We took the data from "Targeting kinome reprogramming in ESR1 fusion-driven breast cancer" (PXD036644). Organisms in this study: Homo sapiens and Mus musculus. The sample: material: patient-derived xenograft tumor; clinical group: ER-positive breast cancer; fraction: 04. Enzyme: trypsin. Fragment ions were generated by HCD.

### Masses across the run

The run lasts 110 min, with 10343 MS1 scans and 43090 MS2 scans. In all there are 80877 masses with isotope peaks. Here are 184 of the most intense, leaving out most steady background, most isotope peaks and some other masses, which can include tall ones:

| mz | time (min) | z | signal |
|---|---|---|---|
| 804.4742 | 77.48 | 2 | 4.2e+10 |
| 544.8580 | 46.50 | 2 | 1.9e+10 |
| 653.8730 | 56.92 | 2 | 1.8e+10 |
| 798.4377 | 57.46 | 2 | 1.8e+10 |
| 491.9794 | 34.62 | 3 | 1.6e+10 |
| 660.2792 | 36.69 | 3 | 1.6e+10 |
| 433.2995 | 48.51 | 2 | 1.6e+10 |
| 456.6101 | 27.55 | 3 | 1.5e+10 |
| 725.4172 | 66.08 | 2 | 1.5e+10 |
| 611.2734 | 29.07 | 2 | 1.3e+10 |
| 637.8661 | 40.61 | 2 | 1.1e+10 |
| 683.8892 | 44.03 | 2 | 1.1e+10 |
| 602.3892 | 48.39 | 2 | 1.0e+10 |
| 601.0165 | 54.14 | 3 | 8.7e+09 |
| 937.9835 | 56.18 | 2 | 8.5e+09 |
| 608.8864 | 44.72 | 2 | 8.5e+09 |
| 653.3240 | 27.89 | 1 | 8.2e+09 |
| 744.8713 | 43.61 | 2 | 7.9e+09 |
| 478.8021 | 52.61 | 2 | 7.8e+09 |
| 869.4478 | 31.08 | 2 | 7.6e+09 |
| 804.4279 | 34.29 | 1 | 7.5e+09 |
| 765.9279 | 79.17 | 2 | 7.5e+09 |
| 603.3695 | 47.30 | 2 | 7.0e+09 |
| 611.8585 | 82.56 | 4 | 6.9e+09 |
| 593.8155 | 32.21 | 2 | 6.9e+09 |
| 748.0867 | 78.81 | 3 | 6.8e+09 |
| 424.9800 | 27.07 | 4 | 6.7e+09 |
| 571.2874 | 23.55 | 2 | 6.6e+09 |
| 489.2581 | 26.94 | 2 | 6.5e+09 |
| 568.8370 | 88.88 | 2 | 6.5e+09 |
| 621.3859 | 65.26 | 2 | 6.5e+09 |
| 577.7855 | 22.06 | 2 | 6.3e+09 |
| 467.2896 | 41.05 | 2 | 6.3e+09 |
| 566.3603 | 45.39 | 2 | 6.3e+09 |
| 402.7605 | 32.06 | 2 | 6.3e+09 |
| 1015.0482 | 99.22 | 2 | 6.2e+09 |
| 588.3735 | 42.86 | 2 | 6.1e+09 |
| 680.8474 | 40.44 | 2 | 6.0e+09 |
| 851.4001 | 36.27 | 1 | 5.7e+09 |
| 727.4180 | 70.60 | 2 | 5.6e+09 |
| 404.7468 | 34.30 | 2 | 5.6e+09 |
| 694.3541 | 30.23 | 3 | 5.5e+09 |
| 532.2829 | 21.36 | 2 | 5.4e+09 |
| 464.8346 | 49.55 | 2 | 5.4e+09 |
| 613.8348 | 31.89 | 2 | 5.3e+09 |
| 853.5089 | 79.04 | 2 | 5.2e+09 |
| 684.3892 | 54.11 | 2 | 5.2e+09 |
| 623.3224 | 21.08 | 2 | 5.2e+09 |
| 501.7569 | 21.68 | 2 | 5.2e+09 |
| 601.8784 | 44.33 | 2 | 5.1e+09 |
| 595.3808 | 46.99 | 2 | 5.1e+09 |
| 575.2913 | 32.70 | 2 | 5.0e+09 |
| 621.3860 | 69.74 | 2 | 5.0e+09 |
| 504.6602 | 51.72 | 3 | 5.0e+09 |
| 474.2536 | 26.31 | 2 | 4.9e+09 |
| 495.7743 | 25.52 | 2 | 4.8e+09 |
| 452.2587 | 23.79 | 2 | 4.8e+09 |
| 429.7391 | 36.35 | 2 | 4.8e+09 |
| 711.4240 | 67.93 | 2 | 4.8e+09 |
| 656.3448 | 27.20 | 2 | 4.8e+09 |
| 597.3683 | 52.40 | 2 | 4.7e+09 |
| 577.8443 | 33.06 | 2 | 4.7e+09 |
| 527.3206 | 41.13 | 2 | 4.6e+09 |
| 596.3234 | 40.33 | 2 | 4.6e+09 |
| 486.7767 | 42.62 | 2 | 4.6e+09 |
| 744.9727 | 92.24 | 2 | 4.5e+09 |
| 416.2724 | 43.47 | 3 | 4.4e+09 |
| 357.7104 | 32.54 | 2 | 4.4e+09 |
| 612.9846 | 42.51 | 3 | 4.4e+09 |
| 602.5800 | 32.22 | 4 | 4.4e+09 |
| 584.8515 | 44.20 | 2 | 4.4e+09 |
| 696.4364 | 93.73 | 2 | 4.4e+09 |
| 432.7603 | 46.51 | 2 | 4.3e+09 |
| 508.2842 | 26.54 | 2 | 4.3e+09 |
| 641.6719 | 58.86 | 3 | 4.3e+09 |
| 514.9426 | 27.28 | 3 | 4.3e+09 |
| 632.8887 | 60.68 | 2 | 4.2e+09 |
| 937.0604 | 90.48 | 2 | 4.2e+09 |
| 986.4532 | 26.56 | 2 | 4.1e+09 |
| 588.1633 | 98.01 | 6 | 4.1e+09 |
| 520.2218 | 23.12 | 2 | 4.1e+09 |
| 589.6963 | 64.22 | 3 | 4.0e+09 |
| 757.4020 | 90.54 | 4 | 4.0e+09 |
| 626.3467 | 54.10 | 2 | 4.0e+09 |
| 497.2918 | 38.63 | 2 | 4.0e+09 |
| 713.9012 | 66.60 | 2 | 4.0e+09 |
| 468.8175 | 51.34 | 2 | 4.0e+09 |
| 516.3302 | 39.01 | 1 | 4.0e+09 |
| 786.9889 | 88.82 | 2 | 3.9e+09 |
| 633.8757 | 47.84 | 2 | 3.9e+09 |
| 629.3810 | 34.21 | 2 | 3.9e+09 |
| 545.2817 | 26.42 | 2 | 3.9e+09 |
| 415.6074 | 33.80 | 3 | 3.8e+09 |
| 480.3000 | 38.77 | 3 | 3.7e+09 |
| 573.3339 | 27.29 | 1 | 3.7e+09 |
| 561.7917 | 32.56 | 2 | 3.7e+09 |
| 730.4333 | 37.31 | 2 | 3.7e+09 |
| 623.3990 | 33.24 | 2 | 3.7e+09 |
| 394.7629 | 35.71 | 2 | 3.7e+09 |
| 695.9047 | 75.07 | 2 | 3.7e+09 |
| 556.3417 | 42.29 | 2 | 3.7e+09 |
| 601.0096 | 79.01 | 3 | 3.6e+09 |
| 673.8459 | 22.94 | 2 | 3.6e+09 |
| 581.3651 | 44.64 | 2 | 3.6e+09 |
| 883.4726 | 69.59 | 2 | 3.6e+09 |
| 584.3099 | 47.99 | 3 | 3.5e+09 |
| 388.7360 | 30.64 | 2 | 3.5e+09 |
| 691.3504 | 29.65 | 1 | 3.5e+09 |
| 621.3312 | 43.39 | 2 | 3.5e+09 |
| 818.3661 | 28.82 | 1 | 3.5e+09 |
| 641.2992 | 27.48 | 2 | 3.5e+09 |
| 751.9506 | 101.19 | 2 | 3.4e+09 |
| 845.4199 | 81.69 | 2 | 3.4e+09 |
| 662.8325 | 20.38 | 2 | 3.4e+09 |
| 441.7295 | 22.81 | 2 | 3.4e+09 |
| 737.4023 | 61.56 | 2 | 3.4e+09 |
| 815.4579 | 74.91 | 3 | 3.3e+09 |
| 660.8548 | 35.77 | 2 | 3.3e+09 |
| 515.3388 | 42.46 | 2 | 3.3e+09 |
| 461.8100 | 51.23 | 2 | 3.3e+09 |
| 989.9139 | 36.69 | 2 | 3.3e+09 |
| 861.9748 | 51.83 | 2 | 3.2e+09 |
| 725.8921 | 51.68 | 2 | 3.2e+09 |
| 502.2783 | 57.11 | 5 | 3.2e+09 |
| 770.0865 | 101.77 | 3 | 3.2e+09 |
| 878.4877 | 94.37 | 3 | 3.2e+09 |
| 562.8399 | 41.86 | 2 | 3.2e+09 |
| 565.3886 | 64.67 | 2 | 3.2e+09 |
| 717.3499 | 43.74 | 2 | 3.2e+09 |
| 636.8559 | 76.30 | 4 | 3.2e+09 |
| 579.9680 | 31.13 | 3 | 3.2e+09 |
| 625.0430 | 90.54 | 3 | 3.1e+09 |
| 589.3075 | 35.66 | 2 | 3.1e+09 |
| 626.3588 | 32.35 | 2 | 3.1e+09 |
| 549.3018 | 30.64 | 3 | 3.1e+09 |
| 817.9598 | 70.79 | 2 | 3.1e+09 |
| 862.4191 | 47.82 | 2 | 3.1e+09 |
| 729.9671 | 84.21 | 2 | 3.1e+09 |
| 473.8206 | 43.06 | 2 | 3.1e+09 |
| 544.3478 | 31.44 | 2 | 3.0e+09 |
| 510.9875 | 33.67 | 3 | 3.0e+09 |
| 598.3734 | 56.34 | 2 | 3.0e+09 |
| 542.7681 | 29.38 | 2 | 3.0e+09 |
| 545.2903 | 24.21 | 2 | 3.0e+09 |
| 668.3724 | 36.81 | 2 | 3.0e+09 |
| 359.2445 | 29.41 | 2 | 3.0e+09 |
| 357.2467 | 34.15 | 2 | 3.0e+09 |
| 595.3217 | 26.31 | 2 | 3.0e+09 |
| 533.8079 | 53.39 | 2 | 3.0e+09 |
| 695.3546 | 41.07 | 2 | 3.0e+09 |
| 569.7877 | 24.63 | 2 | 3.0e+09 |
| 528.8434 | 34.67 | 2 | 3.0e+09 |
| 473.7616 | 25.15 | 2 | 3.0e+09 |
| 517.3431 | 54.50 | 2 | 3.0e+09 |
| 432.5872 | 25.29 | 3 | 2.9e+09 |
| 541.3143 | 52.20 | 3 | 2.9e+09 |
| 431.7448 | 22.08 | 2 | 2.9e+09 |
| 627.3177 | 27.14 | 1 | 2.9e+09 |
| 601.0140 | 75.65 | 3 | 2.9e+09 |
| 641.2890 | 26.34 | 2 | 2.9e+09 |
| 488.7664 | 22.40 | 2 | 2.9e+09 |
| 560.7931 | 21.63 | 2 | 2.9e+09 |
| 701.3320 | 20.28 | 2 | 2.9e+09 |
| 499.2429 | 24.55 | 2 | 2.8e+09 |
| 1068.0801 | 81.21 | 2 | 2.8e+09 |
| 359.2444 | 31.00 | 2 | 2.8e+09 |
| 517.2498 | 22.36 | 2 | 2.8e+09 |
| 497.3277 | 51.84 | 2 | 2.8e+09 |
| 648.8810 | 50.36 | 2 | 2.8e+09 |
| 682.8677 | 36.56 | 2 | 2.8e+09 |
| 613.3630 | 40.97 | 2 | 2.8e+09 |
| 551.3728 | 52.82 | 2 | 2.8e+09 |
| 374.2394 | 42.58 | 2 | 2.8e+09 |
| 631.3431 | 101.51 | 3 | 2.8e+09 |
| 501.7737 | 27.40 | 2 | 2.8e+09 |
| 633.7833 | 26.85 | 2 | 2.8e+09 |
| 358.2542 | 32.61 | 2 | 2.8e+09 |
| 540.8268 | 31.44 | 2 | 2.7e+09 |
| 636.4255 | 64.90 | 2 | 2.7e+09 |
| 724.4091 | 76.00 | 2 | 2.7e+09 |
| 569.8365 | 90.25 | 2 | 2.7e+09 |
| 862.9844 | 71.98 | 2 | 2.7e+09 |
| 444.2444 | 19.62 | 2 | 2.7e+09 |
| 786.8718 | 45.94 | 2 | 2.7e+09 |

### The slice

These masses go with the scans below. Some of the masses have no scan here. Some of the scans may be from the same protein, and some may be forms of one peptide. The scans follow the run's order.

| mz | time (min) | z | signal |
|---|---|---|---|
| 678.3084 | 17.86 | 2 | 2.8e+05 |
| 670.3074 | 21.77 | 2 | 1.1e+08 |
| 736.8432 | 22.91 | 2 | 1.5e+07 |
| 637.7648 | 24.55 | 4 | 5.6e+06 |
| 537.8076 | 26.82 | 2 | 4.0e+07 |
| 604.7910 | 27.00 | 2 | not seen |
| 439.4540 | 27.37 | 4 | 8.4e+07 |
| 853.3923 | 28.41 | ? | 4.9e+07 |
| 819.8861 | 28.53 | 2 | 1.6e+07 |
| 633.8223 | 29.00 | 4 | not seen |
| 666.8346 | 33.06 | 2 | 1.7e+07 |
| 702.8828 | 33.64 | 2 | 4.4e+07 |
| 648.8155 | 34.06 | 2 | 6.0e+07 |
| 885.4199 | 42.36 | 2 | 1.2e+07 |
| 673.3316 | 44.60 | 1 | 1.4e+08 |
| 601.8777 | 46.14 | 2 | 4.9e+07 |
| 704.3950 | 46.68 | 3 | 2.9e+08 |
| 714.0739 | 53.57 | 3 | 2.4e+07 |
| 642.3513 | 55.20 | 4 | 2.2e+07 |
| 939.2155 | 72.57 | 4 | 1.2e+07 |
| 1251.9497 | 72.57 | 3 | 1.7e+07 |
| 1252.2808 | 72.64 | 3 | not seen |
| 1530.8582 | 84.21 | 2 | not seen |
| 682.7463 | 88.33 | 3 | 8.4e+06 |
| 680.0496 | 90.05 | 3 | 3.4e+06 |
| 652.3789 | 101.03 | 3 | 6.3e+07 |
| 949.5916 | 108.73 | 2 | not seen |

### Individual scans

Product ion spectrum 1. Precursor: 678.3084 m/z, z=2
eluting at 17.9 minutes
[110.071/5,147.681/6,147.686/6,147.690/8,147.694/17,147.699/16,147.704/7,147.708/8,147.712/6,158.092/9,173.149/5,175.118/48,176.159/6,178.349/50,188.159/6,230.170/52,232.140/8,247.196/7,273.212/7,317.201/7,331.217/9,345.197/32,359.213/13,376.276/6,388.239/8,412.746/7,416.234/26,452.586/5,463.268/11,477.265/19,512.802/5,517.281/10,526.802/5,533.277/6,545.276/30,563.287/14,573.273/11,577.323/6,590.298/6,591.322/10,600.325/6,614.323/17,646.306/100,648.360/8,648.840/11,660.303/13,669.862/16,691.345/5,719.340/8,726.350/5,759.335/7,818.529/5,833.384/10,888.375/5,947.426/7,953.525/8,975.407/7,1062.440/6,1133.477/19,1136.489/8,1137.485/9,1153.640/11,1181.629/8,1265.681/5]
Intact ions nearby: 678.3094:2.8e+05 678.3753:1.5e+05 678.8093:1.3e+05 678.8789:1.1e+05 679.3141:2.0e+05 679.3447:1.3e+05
What each peak is:
mz,ion
175.118,y1+
317.201,b1+
533.277,b3+
590.298,b4+
719.340,b5+
833.384,b7+
947.426,b8+
158.092,y1-NH3+
573.273,y6-CH4SO+
759.335,y8-CH4SO+
888.375,y9-CH4SO+
975.407,y10-CH4SO+
691.345,a5+
646.306,p-CH4SO++
230.170,intact tag
Possible sequences: {"[+229.1629]-SSEGEGGNSM[+15.9949]R": "probable"}
Protein: 55 kDa erythrocyte membrane protein (Mpp1, P70290, Mus musculus)

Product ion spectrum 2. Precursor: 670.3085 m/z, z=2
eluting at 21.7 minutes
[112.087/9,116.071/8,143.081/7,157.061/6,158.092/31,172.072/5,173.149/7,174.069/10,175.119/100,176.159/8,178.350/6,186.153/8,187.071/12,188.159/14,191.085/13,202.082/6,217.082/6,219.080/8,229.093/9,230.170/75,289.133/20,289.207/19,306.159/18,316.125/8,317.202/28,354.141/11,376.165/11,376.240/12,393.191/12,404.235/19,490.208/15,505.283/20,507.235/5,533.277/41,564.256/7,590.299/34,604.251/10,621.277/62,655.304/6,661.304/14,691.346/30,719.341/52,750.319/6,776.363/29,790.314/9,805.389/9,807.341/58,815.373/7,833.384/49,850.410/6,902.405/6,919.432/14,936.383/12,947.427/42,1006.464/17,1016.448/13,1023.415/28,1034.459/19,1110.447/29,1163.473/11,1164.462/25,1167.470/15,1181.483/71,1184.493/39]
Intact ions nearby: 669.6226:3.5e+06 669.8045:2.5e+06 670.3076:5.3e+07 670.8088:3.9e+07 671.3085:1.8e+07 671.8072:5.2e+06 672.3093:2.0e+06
Relative to scan 1, the neutral mass is about 16.00 Da lighter. Shared peaks include that scan's b1+, b3+, b4+, b5+, b7+, b8+ and y1+.
What each peak is:
mz,ion
175.119,y1+
306.159,y2+
393.191,y3+
507.235,y4+
564.256,y5+
621.277,y6+
750.319,y7+
807.341,y8+
936.383,y9+
1023.415,y10+
317.202,b1+
404.235,b2+
533.277,b3+
590.299,b4+
719.341,b5+
776.363,b6+
833.384,b7+
947.427,b8+
1034.459,b9+
158.092,y1-NH3+
289.133,y2-NH3+
376.165,y3-NH3+
490.208,y4-NH3+
604.251,y6-NH3+
790.314,y8-NH3+
815.373,b7-H2O+
1016.448,b9-H2O+
289.207,a1+
376.240,a2+
505.283,a3+
691.346,a5+
805.389,a7+
919.432,a8+
1006.464,a9+
661.304,p-H2O++
172.072,int GN
187.071,int EG
191.085,int SM-CO
202.082,int NS
217.082,int SE
219.080,int SM
229.093,int GGN
316.125,int GGNS
112.087,imm. R-NH3
230.170,intact tag
Possible sequences: {"[+229.1629]-SSEGEGGNSMR": "secure"}
Protein: 55 kDa erythrocyte membrane protein (Mpp1, P70290, Mus musculus)

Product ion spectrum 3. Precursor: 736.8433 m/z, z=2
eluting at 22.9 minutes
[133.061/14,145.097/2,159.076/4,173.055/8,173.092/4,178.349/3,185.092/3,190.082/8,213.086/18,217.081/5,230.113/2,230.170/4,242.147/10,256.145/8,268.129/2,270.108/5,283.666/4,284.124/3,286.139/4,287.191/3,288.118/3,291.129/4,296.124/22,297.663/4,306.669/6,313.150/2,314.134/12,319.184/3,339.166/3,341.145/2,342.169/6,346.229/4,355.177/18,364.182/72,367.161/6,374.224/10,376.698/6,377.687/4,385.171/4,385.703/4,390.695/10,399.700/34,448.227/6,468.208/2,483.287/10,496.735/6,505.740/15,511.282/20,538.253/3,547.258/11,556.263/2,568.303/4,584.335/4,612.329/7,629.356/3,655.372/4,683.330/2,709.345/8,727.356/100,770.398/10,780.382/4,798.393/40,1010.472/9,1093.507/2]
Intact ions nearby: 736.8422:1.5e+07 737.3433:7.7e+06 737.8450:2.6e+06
What each peak is:
mz,ion
133.061,y1+
190.082,y2+
291.129,y3+
287.191,b1+
374.224,b2+
511.282,b3+
612.329,b4+
727.356,b5+
798.393,b6+
399.700,b6++
448.227,b7++
1010.472,b8+
505.740,b8++
556.263,b9++
173.055,y2-NH3+
709.345,b5-H2O+
780.382,b6-H2O+
390.695,b6-H2O++
496.735,b8-H2O++
1093.507,b9-H2O+
547.258,b9-H2O++
346.229,a2+
483.287,a3+
584.335,a4+
770.398,a6+
145.097,int TA-CO
159.076,int TG
173.092,int TA
185.092,int PD-CO
213.086,int PD
217.081,int TD
230.113,int ATG
270.108,int TDA-H2O
284.124,int DAP
288.118,int TDA
296.124,int PDT-H2O
314.134,int PDT
385.171,int TDAP
230.170,intact tag
Possible sequences: {"[+229.1629]-GSHTDAPDTATGN": "secure"}
Protein: Rabankyrin-5 (ANKFY1, Q9P2R3, Homo sapiens)

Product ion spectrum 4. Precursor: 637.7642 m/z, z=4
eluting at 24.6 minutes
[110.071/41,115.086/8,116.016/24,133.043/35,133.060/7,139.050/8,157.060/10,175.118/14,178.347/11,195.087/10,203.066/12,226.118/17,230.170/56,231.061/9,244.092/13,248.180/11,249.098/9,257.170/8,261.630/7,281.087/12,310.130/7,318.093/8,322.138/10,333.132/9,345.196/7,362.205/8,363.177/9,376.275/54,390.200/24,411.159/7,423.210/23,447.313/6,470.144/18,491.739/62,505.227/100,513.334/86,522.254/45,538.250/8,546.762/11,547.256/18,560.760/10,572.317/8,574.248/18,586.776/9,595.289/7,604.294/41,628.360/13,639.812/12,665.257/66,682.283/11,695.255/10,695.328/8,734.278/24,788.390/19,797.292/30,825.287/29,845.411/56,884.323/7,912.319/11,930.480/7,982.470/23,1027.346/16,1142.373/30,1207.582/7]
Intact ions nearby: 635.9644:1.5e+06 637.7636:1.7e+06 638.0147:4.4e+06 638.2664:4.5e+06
What each peak is:
mz,ion
376.275,y1+
513.334,y2+
257.170,y2++
628.360,y3+
788.390,y4+
845.411,y5+
423.210,y5++
982.470,y6+
491.739,y6++
1207.582,y8+
604.294,y8++
639.812,y9++
390.200,b1+
505.227,b2+
665.257,b3+
825.287,b4+
912.319,b5+
1027.346,b6+
1142.373,b7+
547.256,y7-NH3++
695.328,y10-NH3++
362.205,a1+
797.292,a4+
884.323,a5+
195.087,int HG
203.066,int SD
226.118,int PQ
231.061,int DD
244.092,int DQ
318.093,int SDD
363.177,int PQH
470.144,int HGC[+57.0215]N[+0.9840]
695.255,int PQHGC[+57.0215]N[+0.9840]
110.071,imm. H
133.043,imm. C(cam)
230.170,intact tag
Possible sequences: {"[+229.1629]-C[+57.0215]DC[+57.0215]C[+57.0215]SDDQAPQHGC[+57.0215]N[+0.9840]HK[+229.1629]": "secure"}
Protein: Isoform 13 of Myomegalin (PDE4DIP, Q5VU43-13, Homo sapiens) (or a close relative)

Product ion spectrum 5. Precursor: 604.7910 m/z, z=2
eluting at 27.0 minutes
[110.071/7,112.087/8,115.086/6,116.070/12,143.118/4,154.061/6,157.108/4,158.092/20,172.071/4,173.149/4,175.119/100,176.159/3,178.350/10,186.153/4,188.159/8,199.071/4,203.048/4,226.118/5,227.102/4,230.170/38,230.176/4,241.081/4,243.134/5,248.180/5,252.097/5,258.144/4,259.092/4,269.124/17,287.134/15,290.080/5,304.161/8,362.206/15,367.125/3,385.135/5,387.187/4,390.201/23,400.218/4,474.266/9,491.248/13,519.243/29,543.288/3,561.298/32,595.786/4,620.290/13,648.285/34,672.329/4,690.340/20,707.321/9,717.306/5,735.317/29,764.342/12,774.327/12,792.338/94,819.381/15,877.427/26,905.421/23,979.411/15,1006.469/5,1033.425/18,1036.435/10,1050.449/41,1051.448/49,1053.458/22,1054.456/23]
What each peak is:
mz,ion
175.119,y1+
304.161,y2+
474.266,y4+
561.298,y5+
690.340,y6+
819.381,y7+
390.201,b1+
519.243,b2+
648.285,b3+
735.317,b4+
792.338,b5+
905.421,b6+
157.108,y1-H2O+
158.092,y1-NH3+
287.134,y2-NH3+
400.218,y3-NH3+
543.288,y5-H2O+
672.329,y6-H2O+
717.306,b4-H2O+
774.327,b5-H2O+
362.206,a1+
491.248,a2+
620.290,a3+
707.321,a4+
764.342,a5+
877.427,a6+
595.786,p-H2O++
241.081,int EE-H2O
243.134,int LE
258.144,int SGL
259.092,int EE
387.187,int ESGL
112.087,imm. R-NH3
230.170,intact tag
Possible sequences: {"[+229.1629]-C[+57.0215]EESGLER": "secure"}
Protein: G patch domain-containing protein 8 (GPATCH8, Q9UKJ3, Homo sapiens)

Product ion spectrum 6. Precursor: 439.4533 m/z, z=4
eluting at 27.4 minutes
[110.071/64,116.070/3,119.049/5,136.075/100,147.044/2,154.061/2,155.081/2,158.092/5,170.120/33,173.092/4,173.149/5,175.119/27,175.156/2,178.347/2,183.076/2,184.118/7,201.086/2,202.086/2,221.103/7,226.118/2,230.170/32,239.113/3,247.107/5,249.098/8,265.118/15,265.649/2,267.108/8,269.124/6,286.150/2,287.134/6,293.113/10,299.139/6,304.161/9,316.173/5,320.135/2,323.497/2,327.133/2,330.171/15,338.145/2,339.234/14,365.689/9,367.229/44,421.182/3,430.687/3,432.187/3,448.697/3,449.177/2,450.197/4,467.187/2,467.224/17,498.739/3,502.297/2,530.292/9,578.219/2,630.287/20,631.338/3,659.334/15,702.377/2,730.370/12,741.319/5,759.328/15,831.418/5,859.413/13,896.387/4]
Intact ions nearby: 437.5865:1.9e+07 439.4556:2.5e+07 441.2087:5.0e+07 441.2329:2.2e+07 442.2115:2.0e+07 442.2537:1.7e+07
What each peak is:
mz,ion
175.119,y1+
304.161,y2+
467.224,y3+
630.287,y4+
759.328,y5+
896.387,y6+
448.697,y6++
367.229,b1+
184.118,b1++
530.292,b2+
265.649,b2++
659.334,b3+
330.171,b3++
730.370,b4+
365.689,b4++
859.413,b5+
498.739,b6++
158.092,y1-NH3+
286.150,y2-H2O+
287.134,y2-NH3+
450.197,y3-NH3+
741.319,y5-H2O+
339.234,a1+
502.297,a2+
631.338,a3+
702.377,a4+
831.418,a5+
173.092,int EA-CO
183.076,int EA-H2O
201.086,int EA
239.113,int EH-CO
249.098,int EH-H2O
265.118,int YE-CO
267.108,int EH
293.113,int YE
299.139,int YY-CO
320.135,int AEH-H2O
327.133,int YY
338.145,int AEH
467.187,int EAEH
110.071,imm. H
136.075,imm. Y
230.170,intact tag
Possible sequences: {"[+229.1629]-HYEAEHEYYER": "secure"}
Protein: EPM2A-interacting protein 1 (EPM2AIP1, Q7L775, Homo sapiens)

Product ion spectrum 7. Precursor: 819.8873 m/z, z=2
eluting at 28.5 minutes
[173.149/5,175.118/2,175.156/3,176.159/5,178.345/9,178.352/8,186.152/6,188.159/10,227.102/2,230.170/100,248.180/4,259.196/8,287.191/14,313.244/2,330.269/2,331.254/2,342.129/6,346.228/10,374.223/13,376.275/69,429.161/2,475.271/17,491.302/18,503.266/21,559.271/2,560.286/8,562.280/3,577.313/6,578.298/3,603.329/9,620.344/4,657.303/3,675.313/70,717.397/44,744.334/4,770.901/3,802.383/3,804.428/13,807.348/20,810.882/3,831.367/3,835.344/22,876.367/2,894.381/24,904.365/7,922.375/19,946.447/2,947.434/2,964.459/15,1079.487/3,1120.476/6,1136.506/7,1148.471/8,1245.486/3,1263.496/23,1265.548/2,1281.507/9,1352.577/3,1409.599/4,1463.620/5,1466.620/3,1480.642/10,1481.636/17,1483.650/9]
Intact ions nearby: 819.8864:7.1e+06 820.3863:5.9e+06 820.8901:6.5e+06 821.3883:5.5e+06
What each peak is:
mz,ion
376.275,y1+
491.302,y2+
620.344,y3+
717.397,y4+
804.428,y5+
964.459,y6+
1079.487,y7+
1136.506,y8+
1265.548,y9+
1352.577,y10+
287.191,b1+
374.223,b2+
503.266,b3+
560.286,b4+
675.313,b5+
835.344,b6+
922.375,b7+
1148.471,b9+
1263.496,b10+
946.447,y6-H2O+
947.434,y6-NH3+
657.303,b5-H2O+
904.365,b7-H2O+
1245.486,b10-H2O+
259.196,a1+
346.228,a2+
475.271,a3+
807.348,a6+
894.381,a7+
1120.476,a9+
810.882,p-H2O++
227.102,int PE
342.129,int PED
429.161,int SPED
230.170,intact tag
Possible sequences: {"[+229.1629]-GSEGDC[+57.0215]SPEDK[+229.1629]": "secure"}
Protein: G patch domain-containing protein 8 (GPATCH8, Q9UKJ3, Homo sapiens)

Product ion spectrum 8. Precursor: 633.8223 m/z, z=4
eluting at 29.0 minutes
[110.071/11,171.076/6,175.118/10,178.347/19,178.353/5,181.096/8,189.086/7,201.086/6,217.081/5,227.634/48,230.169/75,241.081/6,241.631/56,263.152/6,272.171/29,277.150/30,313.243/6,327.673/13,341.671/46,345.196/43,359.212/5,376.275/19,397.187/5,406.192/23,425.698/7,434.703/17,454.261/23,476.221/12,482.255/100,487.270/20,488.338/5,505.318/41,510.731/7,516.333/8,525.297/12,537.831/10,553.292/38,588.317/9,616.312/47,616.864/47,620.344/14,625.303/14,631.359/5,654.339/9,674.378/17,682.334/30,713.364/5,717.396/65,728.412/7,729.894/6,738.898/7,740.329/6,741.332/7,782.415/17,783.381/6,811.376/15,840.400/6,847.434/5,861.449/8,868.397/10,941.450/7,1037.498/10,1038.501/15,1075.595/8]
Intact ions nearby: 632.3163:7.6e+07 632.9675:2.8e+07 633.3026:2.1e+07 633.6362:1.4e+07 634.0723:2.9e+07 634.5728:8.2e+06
What each peak is:
mz,ion
376.275,y1+
505.318,y2+
620.344,y3+
717.396,y4+
537.831,y5++
616.864,y7++
674.378,y8++
738.898,y9++
782.415,y10++
861.449,y12++
345.196,b1+
482.255,b2+
241.631,b2++
553.292,b3+
277.150,b3++
682.334,b4+
341.671,b4++
811.376,b5+
406.192,b5++
868.397,b6+
434.703,b6++
729.894,y9-H2O++
397.187,b5-H2O++
425.698,b6-H2O++
476.221,b7-H2O++
454.261,a2+
525.297,a3+
654.339,a4+
783.381,a5+
840.400,a6+
171.076,int TS-H2O
189.086,int TS
201.086,int AE
217.081,int SE
516.333,int GTK[+229.1629]
631.359,int DGTK[+229.1629]
110.071,imm. H
230.169,intact tag
Possible sequences: {"[+229.1629]-DHAEEGTSEDGTK[+229.1629]PDEK[+229.1629]": "secure"}
Protein: G patch domain-containing protein 8 (GPATCH8, Q9UKJ3, Homo sapiens)
Probable co-eluting peptide: [+229.1629]-EQEPM[+15.9949]PTVDSHEPR/3 at m/z 632.97, with y1+ 175.118, y2+ 272.171, b2+ 487.270, b3+ 616.312, y5+ 625.303, b4+ 713.364, y6+ 740.329, y9+ 1037.498

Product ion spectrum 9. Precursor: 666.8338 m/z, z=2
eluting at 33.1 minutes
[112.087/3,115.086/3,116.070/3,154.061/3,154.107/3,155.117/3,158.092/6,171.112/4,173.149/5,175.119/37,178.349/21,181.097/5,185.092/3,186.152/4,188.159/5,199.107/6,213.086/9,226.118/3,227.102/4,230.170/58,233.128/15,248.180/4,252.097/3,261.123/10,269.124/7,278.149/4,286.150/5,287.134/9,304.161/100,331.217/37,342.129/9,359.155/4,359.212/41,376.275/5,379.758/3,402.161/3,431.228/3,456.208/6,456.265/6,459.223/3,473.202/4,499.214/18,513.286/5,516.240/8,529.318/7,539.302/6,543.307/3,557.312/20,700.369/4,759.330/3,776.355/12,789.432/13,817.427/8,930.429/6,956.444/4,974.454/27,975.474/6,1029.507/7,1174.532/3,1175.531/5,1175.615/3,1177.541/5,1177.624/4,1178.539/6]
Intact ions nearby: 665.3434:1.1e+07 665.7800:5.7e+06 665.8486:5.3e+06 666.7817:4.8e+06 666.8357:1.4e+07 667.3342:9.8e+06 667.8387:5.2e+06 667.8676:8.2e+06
What each peak is:
mz,ion
175.119,y1+
304.161,y2+
516.240,y4+
776.355,y6+
974.454,y8+
359.212,b1+
456.265,b2+
557.312,b3+
817.427,b5+
1029.507,b7+
158.092,y1-NH3+
286.150,y2-H2O+
287.134,y2-NH3+
402.161,y3-NH3+
499.214,y4-NH3+
759.330,y6-NH3+
956.444,y8-H2O+
539.302,b3-H2O+
331.217,a1+
529.318,a3+
789.432,a5+
171.112,int PT-CO
181.097,int PT-H2O
185.092,int PD-CO
199.107,int PT
213.086,int PD
233.128,int PY-CO
261.123,int PY
342.129,int PDE
459.223,int PTPY
473.202,int PYPD
112.087,imm. R-NH3
230.170,intact tag
Possible sequences: {"[+229.1629]-EPTPYPDER": "secure"}
Protein: Microtubule-associated protein 1A (MAP1A, P78559, Homo sapiens)

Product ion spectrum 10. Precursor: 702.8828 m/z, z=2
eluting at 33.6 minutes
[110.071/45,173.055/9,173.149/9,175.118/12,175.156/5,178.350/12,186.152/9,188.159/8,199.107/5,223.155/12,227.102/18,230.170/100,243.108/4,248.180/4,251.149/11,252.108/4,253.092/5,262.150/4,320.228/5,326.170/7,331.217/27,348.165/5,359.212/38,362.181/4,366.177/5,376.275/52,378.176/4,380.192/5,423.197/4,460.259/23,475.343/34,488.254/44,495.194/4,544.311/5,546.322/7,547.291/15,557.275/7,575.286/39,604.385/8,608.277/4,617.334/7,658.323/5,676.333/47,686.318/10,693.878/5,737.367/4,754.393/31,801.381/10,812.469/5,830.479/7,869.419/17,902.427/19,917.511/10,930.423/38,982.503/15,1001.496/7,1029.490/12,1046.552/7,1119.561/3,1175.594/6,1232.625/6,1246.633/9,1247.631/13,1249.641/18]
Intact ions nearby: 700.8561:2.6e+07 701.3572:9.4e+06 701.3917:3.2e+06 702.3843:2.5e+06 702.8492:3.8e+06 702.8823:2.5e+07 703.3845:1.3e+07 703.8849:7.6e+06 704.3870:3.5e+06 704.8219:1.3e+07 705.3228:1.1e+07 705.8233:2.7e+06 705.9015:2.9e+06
What each peak is:
mz,ion
376.275,y1+
475.343,y2+
604.385,y3+
830.479,y5+
917.511,y6+
1046.552,y7+
359.212,b1+
488.254,b2+
575.286,b3+
801.381,b5+
930.423,b6+
1029.490,b7+
812.469,y5-H2O+
557.275,b3-H2O+
686.318,b4-H2O+
331.217,a1+
460.259,a2+
547.291,a3+
902.427,a6+
1001.496,a7+
693.878,p-H2O++
199.107,int EP-CO
227.102,int EP
326.170,int PEV
230.170,intact tag
Possible sequences: {"[+229.1629]-EESEPEVK[+229.1629]": "secure"}
Protein: Microtubule-associated protein 1A (MAP1A, P78559, Homo sapiens)

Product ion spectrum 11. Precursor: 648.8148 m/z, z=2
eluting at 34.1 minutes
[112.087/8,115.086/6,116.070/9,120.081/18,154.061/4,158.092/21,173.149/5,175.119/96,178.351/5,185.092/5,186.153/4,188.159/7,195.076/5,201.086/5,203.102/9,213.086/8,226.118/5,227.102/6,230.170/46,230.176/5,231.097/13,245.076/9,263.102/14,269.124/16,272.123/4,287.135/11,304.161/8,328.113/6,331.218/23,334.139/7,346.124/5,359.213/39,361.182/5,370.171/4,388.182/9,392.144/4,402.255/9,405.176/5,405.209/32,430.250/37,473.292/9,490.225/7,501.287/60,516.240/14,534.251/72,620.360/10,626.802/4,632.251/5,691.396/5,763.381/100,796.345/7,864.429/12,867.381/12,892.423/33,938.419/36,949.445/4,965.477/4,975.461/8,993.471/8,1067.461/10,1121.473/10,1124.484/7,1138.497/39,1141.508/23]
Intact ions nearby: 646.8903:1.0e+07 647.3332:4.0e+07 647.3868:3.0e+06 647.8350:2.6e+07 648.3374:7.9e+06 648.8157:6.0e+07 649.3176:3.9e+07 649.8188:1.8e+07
What each peak is:
mz,ion
175.119,y1+
304.161,y2+
405.209,y3+
534.251,y4+
796.345,y6+
867.381,y7+
938.419,y8+
359.213,b1+
430.250,b2+
501.287,b3+
763.381,b5+
892.423,b6+
993.471,b7+
158.092,y1-NH3+
287.135,y2-NH3+
388.182,y3-NH3+
516.240,y4-H2O+
632.251,y5-NH3+
975.461,b7-H2O+
331.218,a1+
402.255,a2+
473.292,a3+
864.429,a6+
965.477,a7+
203.102,int ET-CO
213.086,int ET-H2O
231.097,int ET
245.076,int DE
263.102,int FD
328.113,int DET-H2O
334.139,int AFD
346.124,int DET
392.144,int FDE
405.176,int AAFD
112.087,imm. R-NH3
120.081,imm. F
230.170,intact tag
Possible sequences: {"[+229.1629]-EAAFDETER": "secure"}
Protein: Antiviral innate immune response receptor RIG-I (Rigi, Q6Q899, Mus musculus)

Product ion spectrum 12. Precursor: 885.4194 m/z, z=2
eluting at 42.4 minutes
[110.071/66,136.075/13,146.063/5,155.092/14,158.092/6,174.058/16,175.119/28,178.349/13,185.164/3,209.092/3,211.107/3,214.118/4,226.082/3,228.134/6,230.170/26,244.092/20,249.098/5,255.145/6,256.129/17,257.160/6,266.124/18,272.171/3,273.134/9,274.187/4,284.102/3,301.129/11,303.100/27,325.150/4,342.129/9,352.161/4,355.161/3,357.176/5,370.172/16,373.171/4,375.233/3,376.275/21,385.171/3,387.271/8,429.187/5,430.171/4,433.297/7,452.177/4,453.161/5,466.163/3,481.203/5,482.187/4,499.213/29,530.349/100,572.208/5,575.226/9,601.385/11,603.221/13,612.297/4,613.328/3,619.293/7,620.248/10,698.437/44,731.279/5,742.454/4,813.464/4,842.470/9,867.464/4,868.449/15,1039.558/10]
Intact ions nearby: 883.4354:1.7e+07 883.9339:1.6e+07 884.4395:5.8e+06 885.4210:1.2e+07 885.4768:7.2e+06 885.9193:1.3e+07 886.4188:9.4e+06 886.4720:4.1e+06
What each peak is:
mz,ion
376.275,y1+
433.297,y2+
530.349,y3+
601.385,y4+
698.437,y5+
813.464,y6+
1039.558,y8+
174.058,b1+
303.100,b2+
466.163,b3+
603.221,b4+
731.279,b5+
146.063,a1+
575.226,a4+
266.124,int HQ
273.134,int YH-CO
301.129,int YH
342.129,int PED
355.161,int QPE
429.187,int YHQ
430.171,int EYH
110.071,imm. H
136.075,imm. Y
230.170,intact tag
Possible sequences: {"[+42.0106]-MEYHQPEDPAPGK[+229.1629]": "secure"}
Protein: Ubiquitin carboxyl-terminal hydrolase MINDY-1 (MINDY1, Q8N5J2, Homo sapiens)

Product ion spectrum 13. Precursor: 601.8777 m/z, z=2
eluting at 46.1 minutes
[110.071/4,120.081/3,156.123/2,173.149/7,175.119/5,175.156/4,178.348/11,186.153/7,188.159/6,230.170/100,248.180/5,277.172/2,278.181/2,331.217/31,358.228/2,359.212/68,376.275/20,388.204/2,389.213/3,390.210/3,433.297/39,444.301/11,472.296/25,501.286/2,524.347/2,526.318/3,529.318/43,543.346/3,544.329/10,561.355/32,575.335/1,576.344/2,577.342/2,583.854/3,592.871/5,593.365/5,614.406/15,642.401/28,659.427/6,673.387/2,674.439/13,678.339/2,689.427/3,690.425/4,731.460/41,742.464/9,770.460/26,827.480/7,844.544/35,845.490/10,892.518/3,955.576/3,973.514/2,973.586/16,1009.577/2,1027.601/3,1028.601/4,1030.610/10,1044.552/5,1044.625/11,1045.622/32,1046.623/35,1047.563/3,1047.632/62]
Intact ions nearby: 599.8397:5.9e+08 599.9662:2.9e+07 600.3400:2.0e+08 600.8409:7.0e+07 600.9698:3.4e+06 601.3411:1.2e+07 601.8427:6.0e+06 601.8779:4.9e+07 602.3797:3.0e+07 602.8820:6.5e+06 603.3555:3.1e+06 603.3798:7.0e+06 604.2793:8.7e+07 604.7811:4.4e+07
What each peak is:
mz,ion
376.275,y1+
433.297,y2+
561.355,y3+
674.439,y4+
731.460,y5+
844.544,y6+
359.212,b1+
472.296,b2+
529.318,b3+
642.401,b4+
770.460,b5+
827.480,b6+
543.346,y3-H2O+
544.329,y3-NH3+
331.217,a1+
444.301,a2+
614.406,a4+
742.464,a5+
592.871,p-H2O++
593.365,p-NH3++
230.170,intact tag
Possible sequences: {"[+229.1629]-ELGLQGK[+229.1629]": "secure"}
Protein: Microtubule-associated protein 1A (MAP1A, P78559, Homo sapiens)

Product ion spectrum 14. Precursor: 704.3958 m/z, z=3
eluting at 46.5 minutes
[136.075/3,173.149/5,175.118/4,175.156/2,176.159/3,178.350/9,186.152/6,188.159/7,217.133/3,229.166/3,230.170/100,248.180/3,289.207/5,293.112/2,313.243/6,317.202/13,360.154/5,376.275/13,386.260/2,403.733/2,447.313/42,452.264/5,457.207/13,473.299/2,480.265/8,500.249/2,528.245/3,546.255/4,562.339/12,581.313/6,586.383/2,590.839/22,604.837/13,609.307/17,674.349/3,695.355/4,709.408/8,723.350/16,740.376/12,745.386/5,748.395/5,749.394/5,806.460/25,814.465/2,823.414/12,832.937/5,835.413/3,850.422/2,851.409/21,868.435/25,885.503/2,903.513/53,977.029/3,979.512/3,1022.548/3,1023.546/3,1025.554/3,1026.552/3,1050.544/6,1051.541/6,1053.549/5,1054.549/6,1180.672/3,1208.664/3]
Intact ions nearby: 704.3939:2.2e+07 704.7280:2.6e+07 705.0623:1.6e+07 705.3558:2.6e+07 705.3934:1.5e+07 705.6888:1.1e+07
What each peak is:
mz,ion
376.275,y1+
447.313,y2+
562.339,y3+
709.408,y4+
806.460,y5+
403.733,y5++
903.513,y6+
452.264,y6++
317.202,b1+
480.265,b2+
609.307,b3+
723.350,b4+
851.409,b5+
1208.664,b6+
604.837,b6++
832.937,b10++
885.503,y6-H2O+
289.207,a1+
581.313,a3+
695.355,a4+
823.414,a5+
1180.672,a6+
293.112,int YE
360.154,int PFD
457.207,int PPFD
528.245,int PPFDA
136.075,imm. Y
230.170,intact tag
Possible sequences: {"[+229.1629]-SYENQK[+229.1629]PPFDAK[+229.1629]": "secure"}
Protein: NADPH--cytochrome P450 reductase (POR, P16435, Homo sapiens)

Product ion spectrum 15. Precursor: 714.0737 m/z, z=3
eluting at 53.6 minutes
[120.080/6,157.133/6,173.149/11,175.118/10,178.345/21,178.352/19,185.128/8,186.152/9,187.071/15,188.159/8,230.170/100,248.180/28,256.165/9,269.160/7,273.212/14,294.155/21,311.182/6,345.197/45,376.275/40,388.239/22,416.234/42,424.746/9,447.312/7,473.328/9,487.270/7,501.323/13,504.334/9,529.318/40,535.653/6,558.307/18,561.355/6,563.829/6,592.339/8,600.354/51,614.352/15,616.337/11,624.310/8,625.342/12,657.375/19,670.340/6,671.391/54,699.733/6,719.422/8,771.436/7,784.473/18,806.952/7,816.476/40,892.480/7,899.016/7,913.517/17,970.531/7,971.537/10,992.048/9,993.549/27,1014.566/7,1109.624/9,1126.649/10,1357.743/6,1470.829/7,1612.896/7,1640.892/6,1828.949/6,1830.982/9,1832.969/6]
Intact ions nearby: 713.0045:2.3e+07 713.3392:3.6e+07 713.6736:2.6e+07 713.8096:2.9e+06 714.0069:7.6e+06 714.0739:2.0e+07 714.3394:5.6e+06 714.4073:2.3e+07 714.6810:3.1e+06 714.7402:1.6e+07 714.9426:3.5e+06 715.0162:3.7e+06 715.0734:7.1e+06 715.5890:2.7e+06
What each peak is:
mz,ion
376.275,y1+
504.334,y2+
719.422,y4+
816.476,y5+
1126.649,y8+
563.829,y8++
614.352,y9++
345.197,b1+
416.234,b2+
529.318,b3+
600.354,b4+
671.391,b5+
784.473,b6+
913.517,b7+
1014.566,b8+
1109.624,y8-NH3+
388.239,a2+
501.323,a3+
157.133,int AL-CO
185.128,int AL
256.165,int ALA
311.182,int PGR
230.170,intact tag
Possible sequences: {"[+229.1629]-DALAALETPGRPSQQK[+229.1629]": "secure"}
Protein: DNA topoisomerase 2-binding protein 1 (TOPBP1, Q92547, Homo sapiens)

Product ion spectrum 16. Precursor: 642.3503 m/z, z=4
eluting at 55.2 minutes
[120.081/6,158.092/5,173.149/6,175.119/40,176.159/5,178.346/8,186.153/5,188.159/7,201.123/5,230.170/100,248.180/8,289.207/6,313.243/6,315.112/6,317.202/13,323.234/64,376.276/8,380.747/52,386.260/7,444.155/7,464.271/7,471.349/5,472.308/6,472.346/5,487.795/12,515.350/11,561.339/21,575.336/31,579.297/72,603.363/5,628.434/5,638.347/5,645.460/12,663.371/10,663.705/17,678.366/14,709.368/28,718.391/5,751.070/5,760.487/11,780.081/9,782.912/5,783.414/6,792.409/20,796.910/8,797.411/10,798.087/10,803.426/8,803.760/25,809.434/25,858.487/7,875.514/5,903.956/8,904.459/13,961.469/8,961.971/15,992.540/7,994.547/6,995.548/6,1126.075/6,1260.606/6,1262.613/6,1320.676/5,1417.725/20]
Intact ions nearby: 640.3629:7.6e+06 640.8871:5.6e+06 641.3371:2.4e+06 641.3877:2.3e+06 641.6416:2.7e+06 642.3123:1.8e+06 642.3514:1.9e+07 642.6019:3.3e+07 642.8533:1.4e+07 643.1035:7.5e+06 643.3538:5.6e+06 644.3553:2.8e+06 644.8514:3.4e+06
What each peak is:
mz,ion
175.119,y1+
645.460,y3+
323.234,y3++
760.487,y4+
380.747,y4++
875.514,y5+
487.795,y6++
1320.676,y9+
1417.725,y10+
709.368,y10++
994.547,y13++
663.371,y13+++
317.202,b1+
464.271,b2+
579.297,b3+
678.366,b4+
792.409,b5+
575.336,b6++
796.910,b10++
903.956,b12++
961.469,b13++
158.092,y1-NH3+
515.350,y2-NH3+
628.434,y3-NH3+
858.487,y5-NH3+
289.207,a1+
315.112,int PGC[+57.0215]
444.155,int PGC[+57.0215]E
471.349,int LK[+229.1629]
472.308,int NK[+229.1629]
120.081,imm. F
230.170,intact tag
663.705,y13+++ isotope
797.411,b10++ isotope
904.459,b12++ isotope
961.971,b13++ isotope
Possible sequences: {"[+229.1629]-SFDVNK[+229.1629]PGC[+57.0215]EVDDLK[+229.1629]R": "secure"}
Protein: protein-synthesizing GTPase (Eif2s3y, Q9D791, Mus musculus)

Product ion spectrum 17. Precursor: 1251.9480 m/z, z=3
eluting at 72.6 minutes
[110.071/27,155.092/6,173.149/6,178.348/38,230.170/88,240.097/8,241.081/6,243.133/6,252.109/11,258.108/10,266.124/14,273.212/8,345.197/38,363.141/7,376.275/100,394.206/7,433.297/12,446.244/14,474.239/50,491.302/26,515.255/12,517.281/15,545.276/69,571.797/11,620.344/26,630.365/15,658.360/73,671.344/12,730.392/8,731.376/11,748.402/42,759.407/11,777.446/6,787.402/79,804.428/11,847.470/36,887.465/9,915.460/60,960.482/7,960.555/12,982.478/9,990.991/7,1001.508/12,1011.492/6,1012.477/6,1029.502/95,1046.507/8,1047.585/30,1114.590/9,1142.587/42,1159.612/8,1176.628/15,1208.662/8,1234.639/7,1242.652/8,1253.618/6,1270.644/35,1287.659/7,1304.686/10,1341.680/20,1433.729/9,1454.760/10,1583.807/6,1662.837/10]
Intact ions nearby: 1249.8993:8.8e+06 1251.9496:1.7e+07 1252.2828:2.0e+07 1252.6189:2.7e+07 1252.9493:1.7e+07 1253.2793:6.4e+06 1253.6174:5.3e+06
What each peak is:
mz,ion
376.275,y1+
491.302,y2+
620.344,y3+
748.402,y4+
847.470,y5+
960.555,y6+
1047.585,y7+
1176.628,y8+
1304.686,y9+
1433.729,y10+
1662.837,y12+
345.197,b1+
474.239,b2+
545.276,b3+
658.360,b4+
787.402,b5+
915.460,b6+
1029.502,b7+
1142.587,b8+
1270.644,b9+
1341.680,b10+
1454.760,b11+
1583.807,b12+
982.478,b15++
1046.507,b16++
730.392,y4-H2O+
731.376,y4-NH3+
1159.612,y8-NH3+
1287.659,y9-NH3+
1011.492,b7-H2O+
1012.477,b7-NH3+
1253.618,b9-NH3+
446.244,a2+
517.281,a3+
630.365,a4+
759.407,a5+
887.465,a6+
1001.508,a7+
1114.590,a8+
1242.652,a9+
240.097,int EQ-H2O
243.133,int LE
252.109,int NH
258.108,int EQ
266.124,int HQ
110.071,imm. H
230.170,intact tag
Possible sequences: {"[+229.1629]-DEALEQNIQALEENHQTQEQESLVQEDK[+229.1629]": "secure"}
Protein: Microtubule-associated protein 1A (MAP1A, P78559, Homo sapiens)

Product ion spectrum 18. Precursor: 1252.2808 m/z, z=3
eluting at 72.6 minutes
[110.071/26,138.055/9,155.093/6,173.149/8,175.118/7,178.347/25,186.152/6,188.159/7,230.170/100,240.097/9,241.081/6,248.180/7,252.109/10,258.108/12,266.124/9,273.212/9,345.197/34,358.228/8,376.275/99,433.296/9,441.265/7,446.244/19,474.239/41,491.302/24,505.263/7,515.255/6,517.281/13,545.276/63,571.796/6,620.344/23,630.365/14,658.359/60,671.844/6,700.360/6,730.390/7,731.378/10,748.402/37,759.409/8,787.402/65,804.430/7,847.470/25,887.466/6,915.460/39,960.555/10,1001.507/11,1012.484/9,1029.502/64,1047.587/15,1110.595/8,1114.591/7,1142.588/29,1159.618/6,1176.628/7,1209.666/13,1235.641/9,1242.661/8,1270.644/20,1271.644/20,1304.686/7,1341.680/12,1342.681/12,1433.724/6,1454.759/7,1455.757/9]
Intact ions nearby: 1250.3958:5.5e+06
What each peak is:
mz,ion
376.275,y1+
491.302,y2+
620.344,y3+
748.402,y4+
847.470,y5+
960.555,y6+
1047.587,y7+
1176.628,y8+
1304.686,y9+
1433.724,y10+
345.197,b1+
474.239,b2+
545.276,b3+
658.359,b4+
787.402,b5+
915.460,b6+
1029.502,b7+
1142.588,b8+
1270.644,b9+
1341.680,b10+
1454.759,b11+
730.390,y4-H2O+
731.378,y4-NH3+
1012.484,b7-NH3+
446.244,a2+
517.281,a3+
630.365,a4+
759.409,a5+
887.466,a6+
1001.507,a7+
1114.591,a8+
240.097,int EQ-H2O
258.108,int EQ
266.124,int HQ
110.071,imm. H
230.170,intact tag
1271.644,b9+ isotope
1342.681,b10+ isotope
1455.757,b11+ isotope
Possible sequences: {"[+229.1629]-DEALEQNIQALEEN[+0.9840]HQTQEQESLVQEDK[+229.1629]": "uncertain", "[+229.1629]-DEALEQNIQALEENHQTQEQESLVQEDK[+229.1629] as its M+1 isotope": "outside chance", "[+229.1629]-DEALEQNIQALEENHQ[+0.9840]TQEQESLVQEDK[+229.1629]": "outside chance", "[+229.1629]-DEALEQNIQALEENHQTQ[+0.9840]EQESLVQEDK[+229.1629]": "outside chance"}
Protein: Microtubule-associated protein 1A (MAP1A, P78559, Homo sapiens)

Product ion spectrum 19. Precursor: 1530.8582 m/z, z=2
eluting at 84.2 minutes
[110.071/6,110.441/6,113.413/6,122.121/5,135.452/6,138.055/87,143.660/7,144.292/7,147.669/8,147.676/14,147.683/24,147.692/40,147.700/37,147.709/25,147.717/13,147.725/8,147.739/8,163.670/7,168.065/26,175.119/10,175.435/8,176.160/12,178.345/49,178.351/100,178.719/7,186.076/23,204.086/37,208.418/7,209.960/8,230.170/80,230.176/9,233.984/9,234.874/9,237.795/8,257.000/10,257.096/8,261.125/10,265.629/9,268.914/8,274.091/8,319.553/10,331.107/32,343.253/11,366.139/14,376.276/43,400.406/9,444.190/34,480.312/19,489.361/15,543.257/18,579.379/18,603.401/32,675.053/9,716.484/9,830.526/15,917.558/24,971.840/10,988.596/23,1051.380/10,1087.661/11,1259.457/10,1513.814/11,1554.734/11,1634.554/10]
What each peak is: nothing assigned
Possible sequences: unidentified

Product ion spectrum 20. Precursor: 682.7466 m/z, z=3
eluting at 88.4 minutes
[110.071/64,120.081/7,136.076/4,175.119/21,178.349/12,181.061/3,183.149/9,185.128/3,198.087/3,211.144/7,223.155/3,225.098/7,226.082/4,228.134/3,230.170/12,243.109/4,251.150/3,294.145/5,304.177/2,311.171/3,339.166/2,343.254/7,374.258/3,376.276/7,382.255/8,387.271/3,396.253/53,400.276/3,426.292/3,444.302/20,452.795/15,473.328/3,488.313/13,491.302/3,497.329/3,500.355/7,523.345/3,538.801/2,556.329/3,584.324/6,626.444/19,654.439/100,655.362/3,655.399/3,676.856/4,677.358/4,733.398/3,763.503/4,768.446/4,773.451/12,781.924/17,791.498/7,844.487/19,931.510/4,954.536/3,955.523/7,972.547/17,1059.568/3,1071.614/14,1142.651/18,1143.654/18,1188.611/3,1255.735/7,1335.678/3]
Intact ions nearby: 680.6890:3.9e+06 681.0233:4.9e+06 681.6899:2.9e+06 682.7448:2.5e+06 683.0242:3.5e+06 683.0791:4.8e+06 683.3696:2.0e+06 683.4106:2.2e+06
What each peak is:
mz,ion
175.119,y1+
387.271,y3+
500.355,y4+
773.451,y7+
844.487,y8+
972.547,y9+
1071.614,y10+
1142.651,y11+
1255.735,y12+
343.254,b1+
444.302,b2+
654.439,b4+
791.498,b5+
396.253,b5++
452.795,b6++
488.313,b7++
954.536,y9-H2O+
955.523,y9-NH3+
426.292,b2-H2O+
523.345,b3-H2O+
626.444,a4+
763.503,a5+
183.149,int PL-CO
185.128,int LA
211.144,int PL
223.155,int LH-CO
228.134,int VQ
251.150,int LH
110.071,imm. H
230.170,intact tag
1143.654,y11+ isotope
Possible sequences: {"[+229.1629]-LTPLHLAVQAGSEIIVR": "secure"}
Protein: Rabankyrin-5 (ANKFY1, Q9P2R3, Homo sapiens)

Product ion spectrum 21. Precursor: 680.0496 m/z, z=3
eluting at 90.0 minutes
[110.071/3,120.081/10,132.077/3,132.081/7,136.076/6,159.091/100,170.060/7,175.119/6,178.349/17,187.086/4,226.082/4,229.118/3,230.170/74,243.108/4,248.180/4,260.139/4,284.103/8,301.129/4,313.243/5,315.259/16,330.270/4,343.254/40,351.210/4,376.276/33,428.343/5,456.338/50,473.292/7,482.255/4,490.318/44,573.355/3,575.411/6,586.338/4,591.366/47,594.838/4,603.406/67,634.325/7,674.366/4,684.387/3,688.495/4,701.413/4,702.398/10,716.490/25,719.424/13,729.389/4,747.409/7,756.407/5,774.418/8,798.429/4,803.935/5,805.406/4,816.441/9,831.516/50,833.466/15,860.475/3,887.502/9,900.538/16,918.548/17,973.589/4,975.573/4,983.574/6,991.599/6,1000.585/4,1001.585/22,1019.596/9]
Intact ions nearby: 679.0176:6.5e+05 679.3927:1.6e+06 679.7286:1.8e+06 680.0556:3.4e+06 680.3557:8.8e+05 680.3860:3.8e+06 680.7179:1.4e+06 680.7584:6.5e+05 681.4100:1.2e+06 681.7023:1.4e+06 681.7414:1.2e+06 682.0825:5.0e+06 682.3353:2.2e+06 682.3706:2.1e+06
What each peak is:
mz,ion
376.276,y1+
490.318,y2+
591.366,y3+
719.424,y4+
833.466,y5+
343.254,b1+
456.338,b2+
603.406,b3+
716.490,b4+
831.516,b5+
918.548,b6+
1019.596,b7+
473.292,y2-NH3+
573.355,y3-H2O+
701.413,y4-H2O+
702.398,y4-NH3+
351.210,y4-H2O++
816.441,y5-NH3+
900.538,b6-H2O+
1001.585,b7-H2O+
315.259,a1+
428.343,a2+
575.411,a3+
688.495,a4+
991.599,a7+
229.118,int ID
243.108,int NQ
301.129,int WN
120.081,imm. F
159.091,imm. W
230.170,intact tag
Possible sequences: {"[+229.1629]-IIFIDSTWNQTNK[+229.1629]": "secure"}
Protein: tRNA-uridine aminocarboxypropyltransferase 1 (DTWD1, Q8N5C7, Homo sapiens)

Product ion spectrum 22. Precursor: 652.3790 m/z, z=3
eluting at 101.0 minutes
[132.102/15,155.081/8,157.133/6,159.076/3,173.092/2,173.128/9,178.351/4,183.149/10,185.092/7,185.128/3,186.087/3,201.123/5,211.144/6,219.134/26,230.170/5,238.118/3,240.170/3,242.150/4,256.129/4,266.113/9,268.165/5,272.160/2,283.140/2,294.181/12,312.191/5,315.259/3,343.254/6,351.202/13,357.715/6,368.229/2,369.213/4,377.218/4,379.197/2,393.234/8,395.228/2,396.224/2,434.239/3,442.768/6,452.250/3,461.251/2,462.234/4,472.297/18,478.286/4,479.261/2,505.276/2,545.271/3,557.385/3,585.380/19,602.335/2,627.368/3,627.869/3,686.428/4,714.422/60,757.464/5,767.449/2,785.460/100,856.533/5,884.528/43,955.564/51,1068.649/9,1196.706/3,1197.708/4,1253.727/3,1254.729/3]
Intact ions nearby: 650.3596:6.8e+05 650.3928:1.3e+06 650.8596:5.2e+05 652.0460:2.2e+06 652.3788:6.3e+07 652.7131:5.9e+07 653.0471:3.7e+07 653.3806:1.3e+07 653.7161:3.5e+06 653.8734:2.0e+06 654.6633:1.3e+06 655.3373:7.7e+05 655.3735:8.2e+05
What each peak is:
mz,ion
132.102,y1+
219.134,y2+
343.254,b1+
472.297,b2+
585.380,b3+
714.422,b4+
785.460,b5+
884.528,b6+
955.564,b7+
1068.649,b8+
1196.706,b9+
1253.727,b10+
201.123,y2-H2O+
272.160,y3-H2O+
767.449,b5-H2O+
315.259,a1+
557.385,a3+
686.428,a4+
757.464,a5+
856.533,a6+
155.081,int GP
157.133,int AI-CO
159.076,int AS
173.092,int TA
183.149,int PL-CO
185.128,int AI
186.087,int QG
211.144,int PL
242.150,int IQ
268.165,int GPL
283.140,int QGP
294.181,int PLT-H2O
312.191,int PLT
369.213,int GPLT
396.224,int IQGP
230.170,intact tag
1197.708,b9+ isotope
1254.729,b10+ isotope
Possible sequences: {"[+229.1629]-IEIEAVAIQGPLTTASL": "secure"}
Protein: 2-iminobutanoate/2-iminopropanoate deaminase (RIDA, P52758, Homo sapiens)

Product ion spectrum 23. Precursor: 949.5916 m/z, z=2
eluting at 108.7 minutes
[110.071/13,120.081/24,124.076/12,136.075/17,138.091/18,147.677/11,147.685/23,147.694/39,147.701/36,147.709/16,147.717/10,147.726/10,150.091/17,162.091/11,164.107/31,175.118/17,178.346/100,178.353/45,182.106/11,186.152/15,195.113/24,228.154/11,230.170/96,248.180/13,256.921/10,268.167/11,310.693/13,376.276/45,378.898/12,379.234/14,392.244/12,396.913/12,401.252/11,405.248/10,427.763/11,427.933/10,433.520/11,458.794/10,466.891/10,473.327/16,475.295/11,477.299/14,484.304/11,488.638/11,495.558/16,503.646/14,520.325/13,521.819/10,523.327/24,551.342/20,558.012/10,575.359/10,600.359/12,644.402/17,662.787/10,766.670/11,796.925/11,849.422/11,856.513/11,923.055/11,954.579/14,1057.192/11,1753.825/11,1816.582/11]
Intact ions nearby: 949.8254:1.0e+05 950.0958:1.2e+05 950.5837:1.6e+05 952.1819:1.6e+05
What each peak is: nothing assigned
Possible sequences: unassigned

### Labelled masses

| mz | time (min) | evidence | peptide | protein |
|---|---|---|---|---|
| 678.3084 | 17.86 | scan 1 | [+229.1629]-SSEGEGGNSM[+15.9949]R | Mpp1 |
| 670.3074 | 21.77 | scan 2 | [+229.1629]-SSEGEGGNSMR | Mpp1 |
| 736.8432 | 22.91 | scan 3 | [+229.1629]-GSHTDAPDTATGN | ANKFY1 |
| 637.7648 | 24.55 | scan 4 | [+229.1629]-C[+57.0215]DC[+57.0215]C[+57.0215]SDDQAPQHGC[+57.0215]N[+0.9840]HK[+229.1629] | PDE4DIP (or a close relative) |
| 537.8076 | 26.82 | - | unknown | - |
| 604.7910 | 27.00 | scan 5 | [+229.1629]-C[+57.0215]EESGLER | GPATCH8 |
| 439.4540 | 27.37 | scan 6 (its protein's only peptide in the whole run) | [+229.1629]-HYEAEHEYYER | EPM2AIP1 (rests on one peptide) |
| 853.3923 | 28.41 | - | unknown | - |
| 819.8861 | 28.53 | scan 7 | [+229.1629]-GSEGDC[+57.0215]SPEDK[+229.1629] | GPATCH8 |
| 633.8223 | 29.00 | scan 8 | [+229.1629]-DHAEEGTSEDGTK[+229.1629]PDEK[+229.1629] | GPATCH8 |
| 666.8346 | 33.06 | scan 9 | [+229.1629]-EPTPYPDER | MAP1A |
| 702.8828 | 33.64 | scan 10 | [+229.1629]-EESEPEVK[+229.1629] | MAP1A |
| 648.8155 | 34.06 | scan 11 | [+229.1629]-EAAFDETER | Rigi |
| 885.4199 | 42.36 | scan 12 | [+42.0106]-MEYHQPEDPAPGK[+229.1629] | MINDY1 |
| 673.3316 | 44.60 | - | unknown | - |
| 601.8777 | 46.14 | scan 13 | [+229.1629]-ELGLQGK[+229.1629] | MAP1A |
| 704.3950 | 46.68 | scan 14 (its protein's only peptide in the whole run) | [+229.1629]-SYENQK[+229.1629]PPFDAK[+229.1629] | POR (rests on one peptide) |
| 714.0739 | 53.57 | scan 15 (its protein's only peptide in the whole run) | [+229.1629]-DALAALETPGRPSQQK[+229.1629] | TOPBP1 (rests on one peptide) |
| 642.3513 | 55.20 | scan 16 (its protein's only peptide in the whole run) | [+229.1629]-SFDVNK[+229.1629]PGC[+57.0215]EVDDLK[+229.1629]R | Eif2s3y (rests on one peptide) |
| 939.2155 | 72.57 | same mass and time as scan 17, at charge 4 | [+229.1629]-DEALEQNIQALEENHQTQEQESLVQEDK[+229.1629] | MAP1A |
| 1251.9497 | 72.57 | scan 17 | [+229.1629]-DEALEQNIQALEENHQTQEQESLVQEDK[+229.1629] | MAP1A |
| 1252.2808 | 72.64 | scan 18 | [+229.1629]-DEALEQNIQALEEN[+0.9840]HQTQEQESLVQEDK[+229.1629] (modification uncertain) | MAP1A |
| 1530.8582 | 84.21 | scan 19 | unknown | - |
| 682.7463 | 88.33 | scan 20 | [+229.1629]-LTPLHLAVQAGSEIIVR | ANKFY1 |
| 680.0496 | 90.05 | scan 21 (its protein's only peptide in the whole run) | [+229.1629]-IIFIDSTWNQTNK[+229.1629] | DTWD1 (rests on one peptide) |
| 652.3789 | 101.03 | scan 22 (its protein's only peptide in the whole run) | [+229.1629]-IEIEAVAIQGPLTTASL | RIDA (rests on one peptide) |
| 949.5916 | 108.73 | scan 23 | unknown | - |

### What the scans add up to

- Scans 3 and 20: 2 peptides of Rabankyrin-5 (ANKFY1, Q9P2R3, Homo sapiens). These scans cover residues 447-459 and 907-923 of its 1169 residues.
- Scans 5, 7 and 8: 3 peptides of G patch domain-containing protein 8 (GPATCH8, Q9UKJ3, Homo sapiens). These scans cover residues 321-337, 1075-1085 and 1161-1168 of its 1502 residues.
- Scans 9, 10, 13, 17 and 18: 4 peptides of Microtubule-associated protein 1A (MAP1A, P78559, Homo sapiens). These scans cover residues 642-649, 703-709, 1562-1589 and 1955-1963 of its 2803 residues.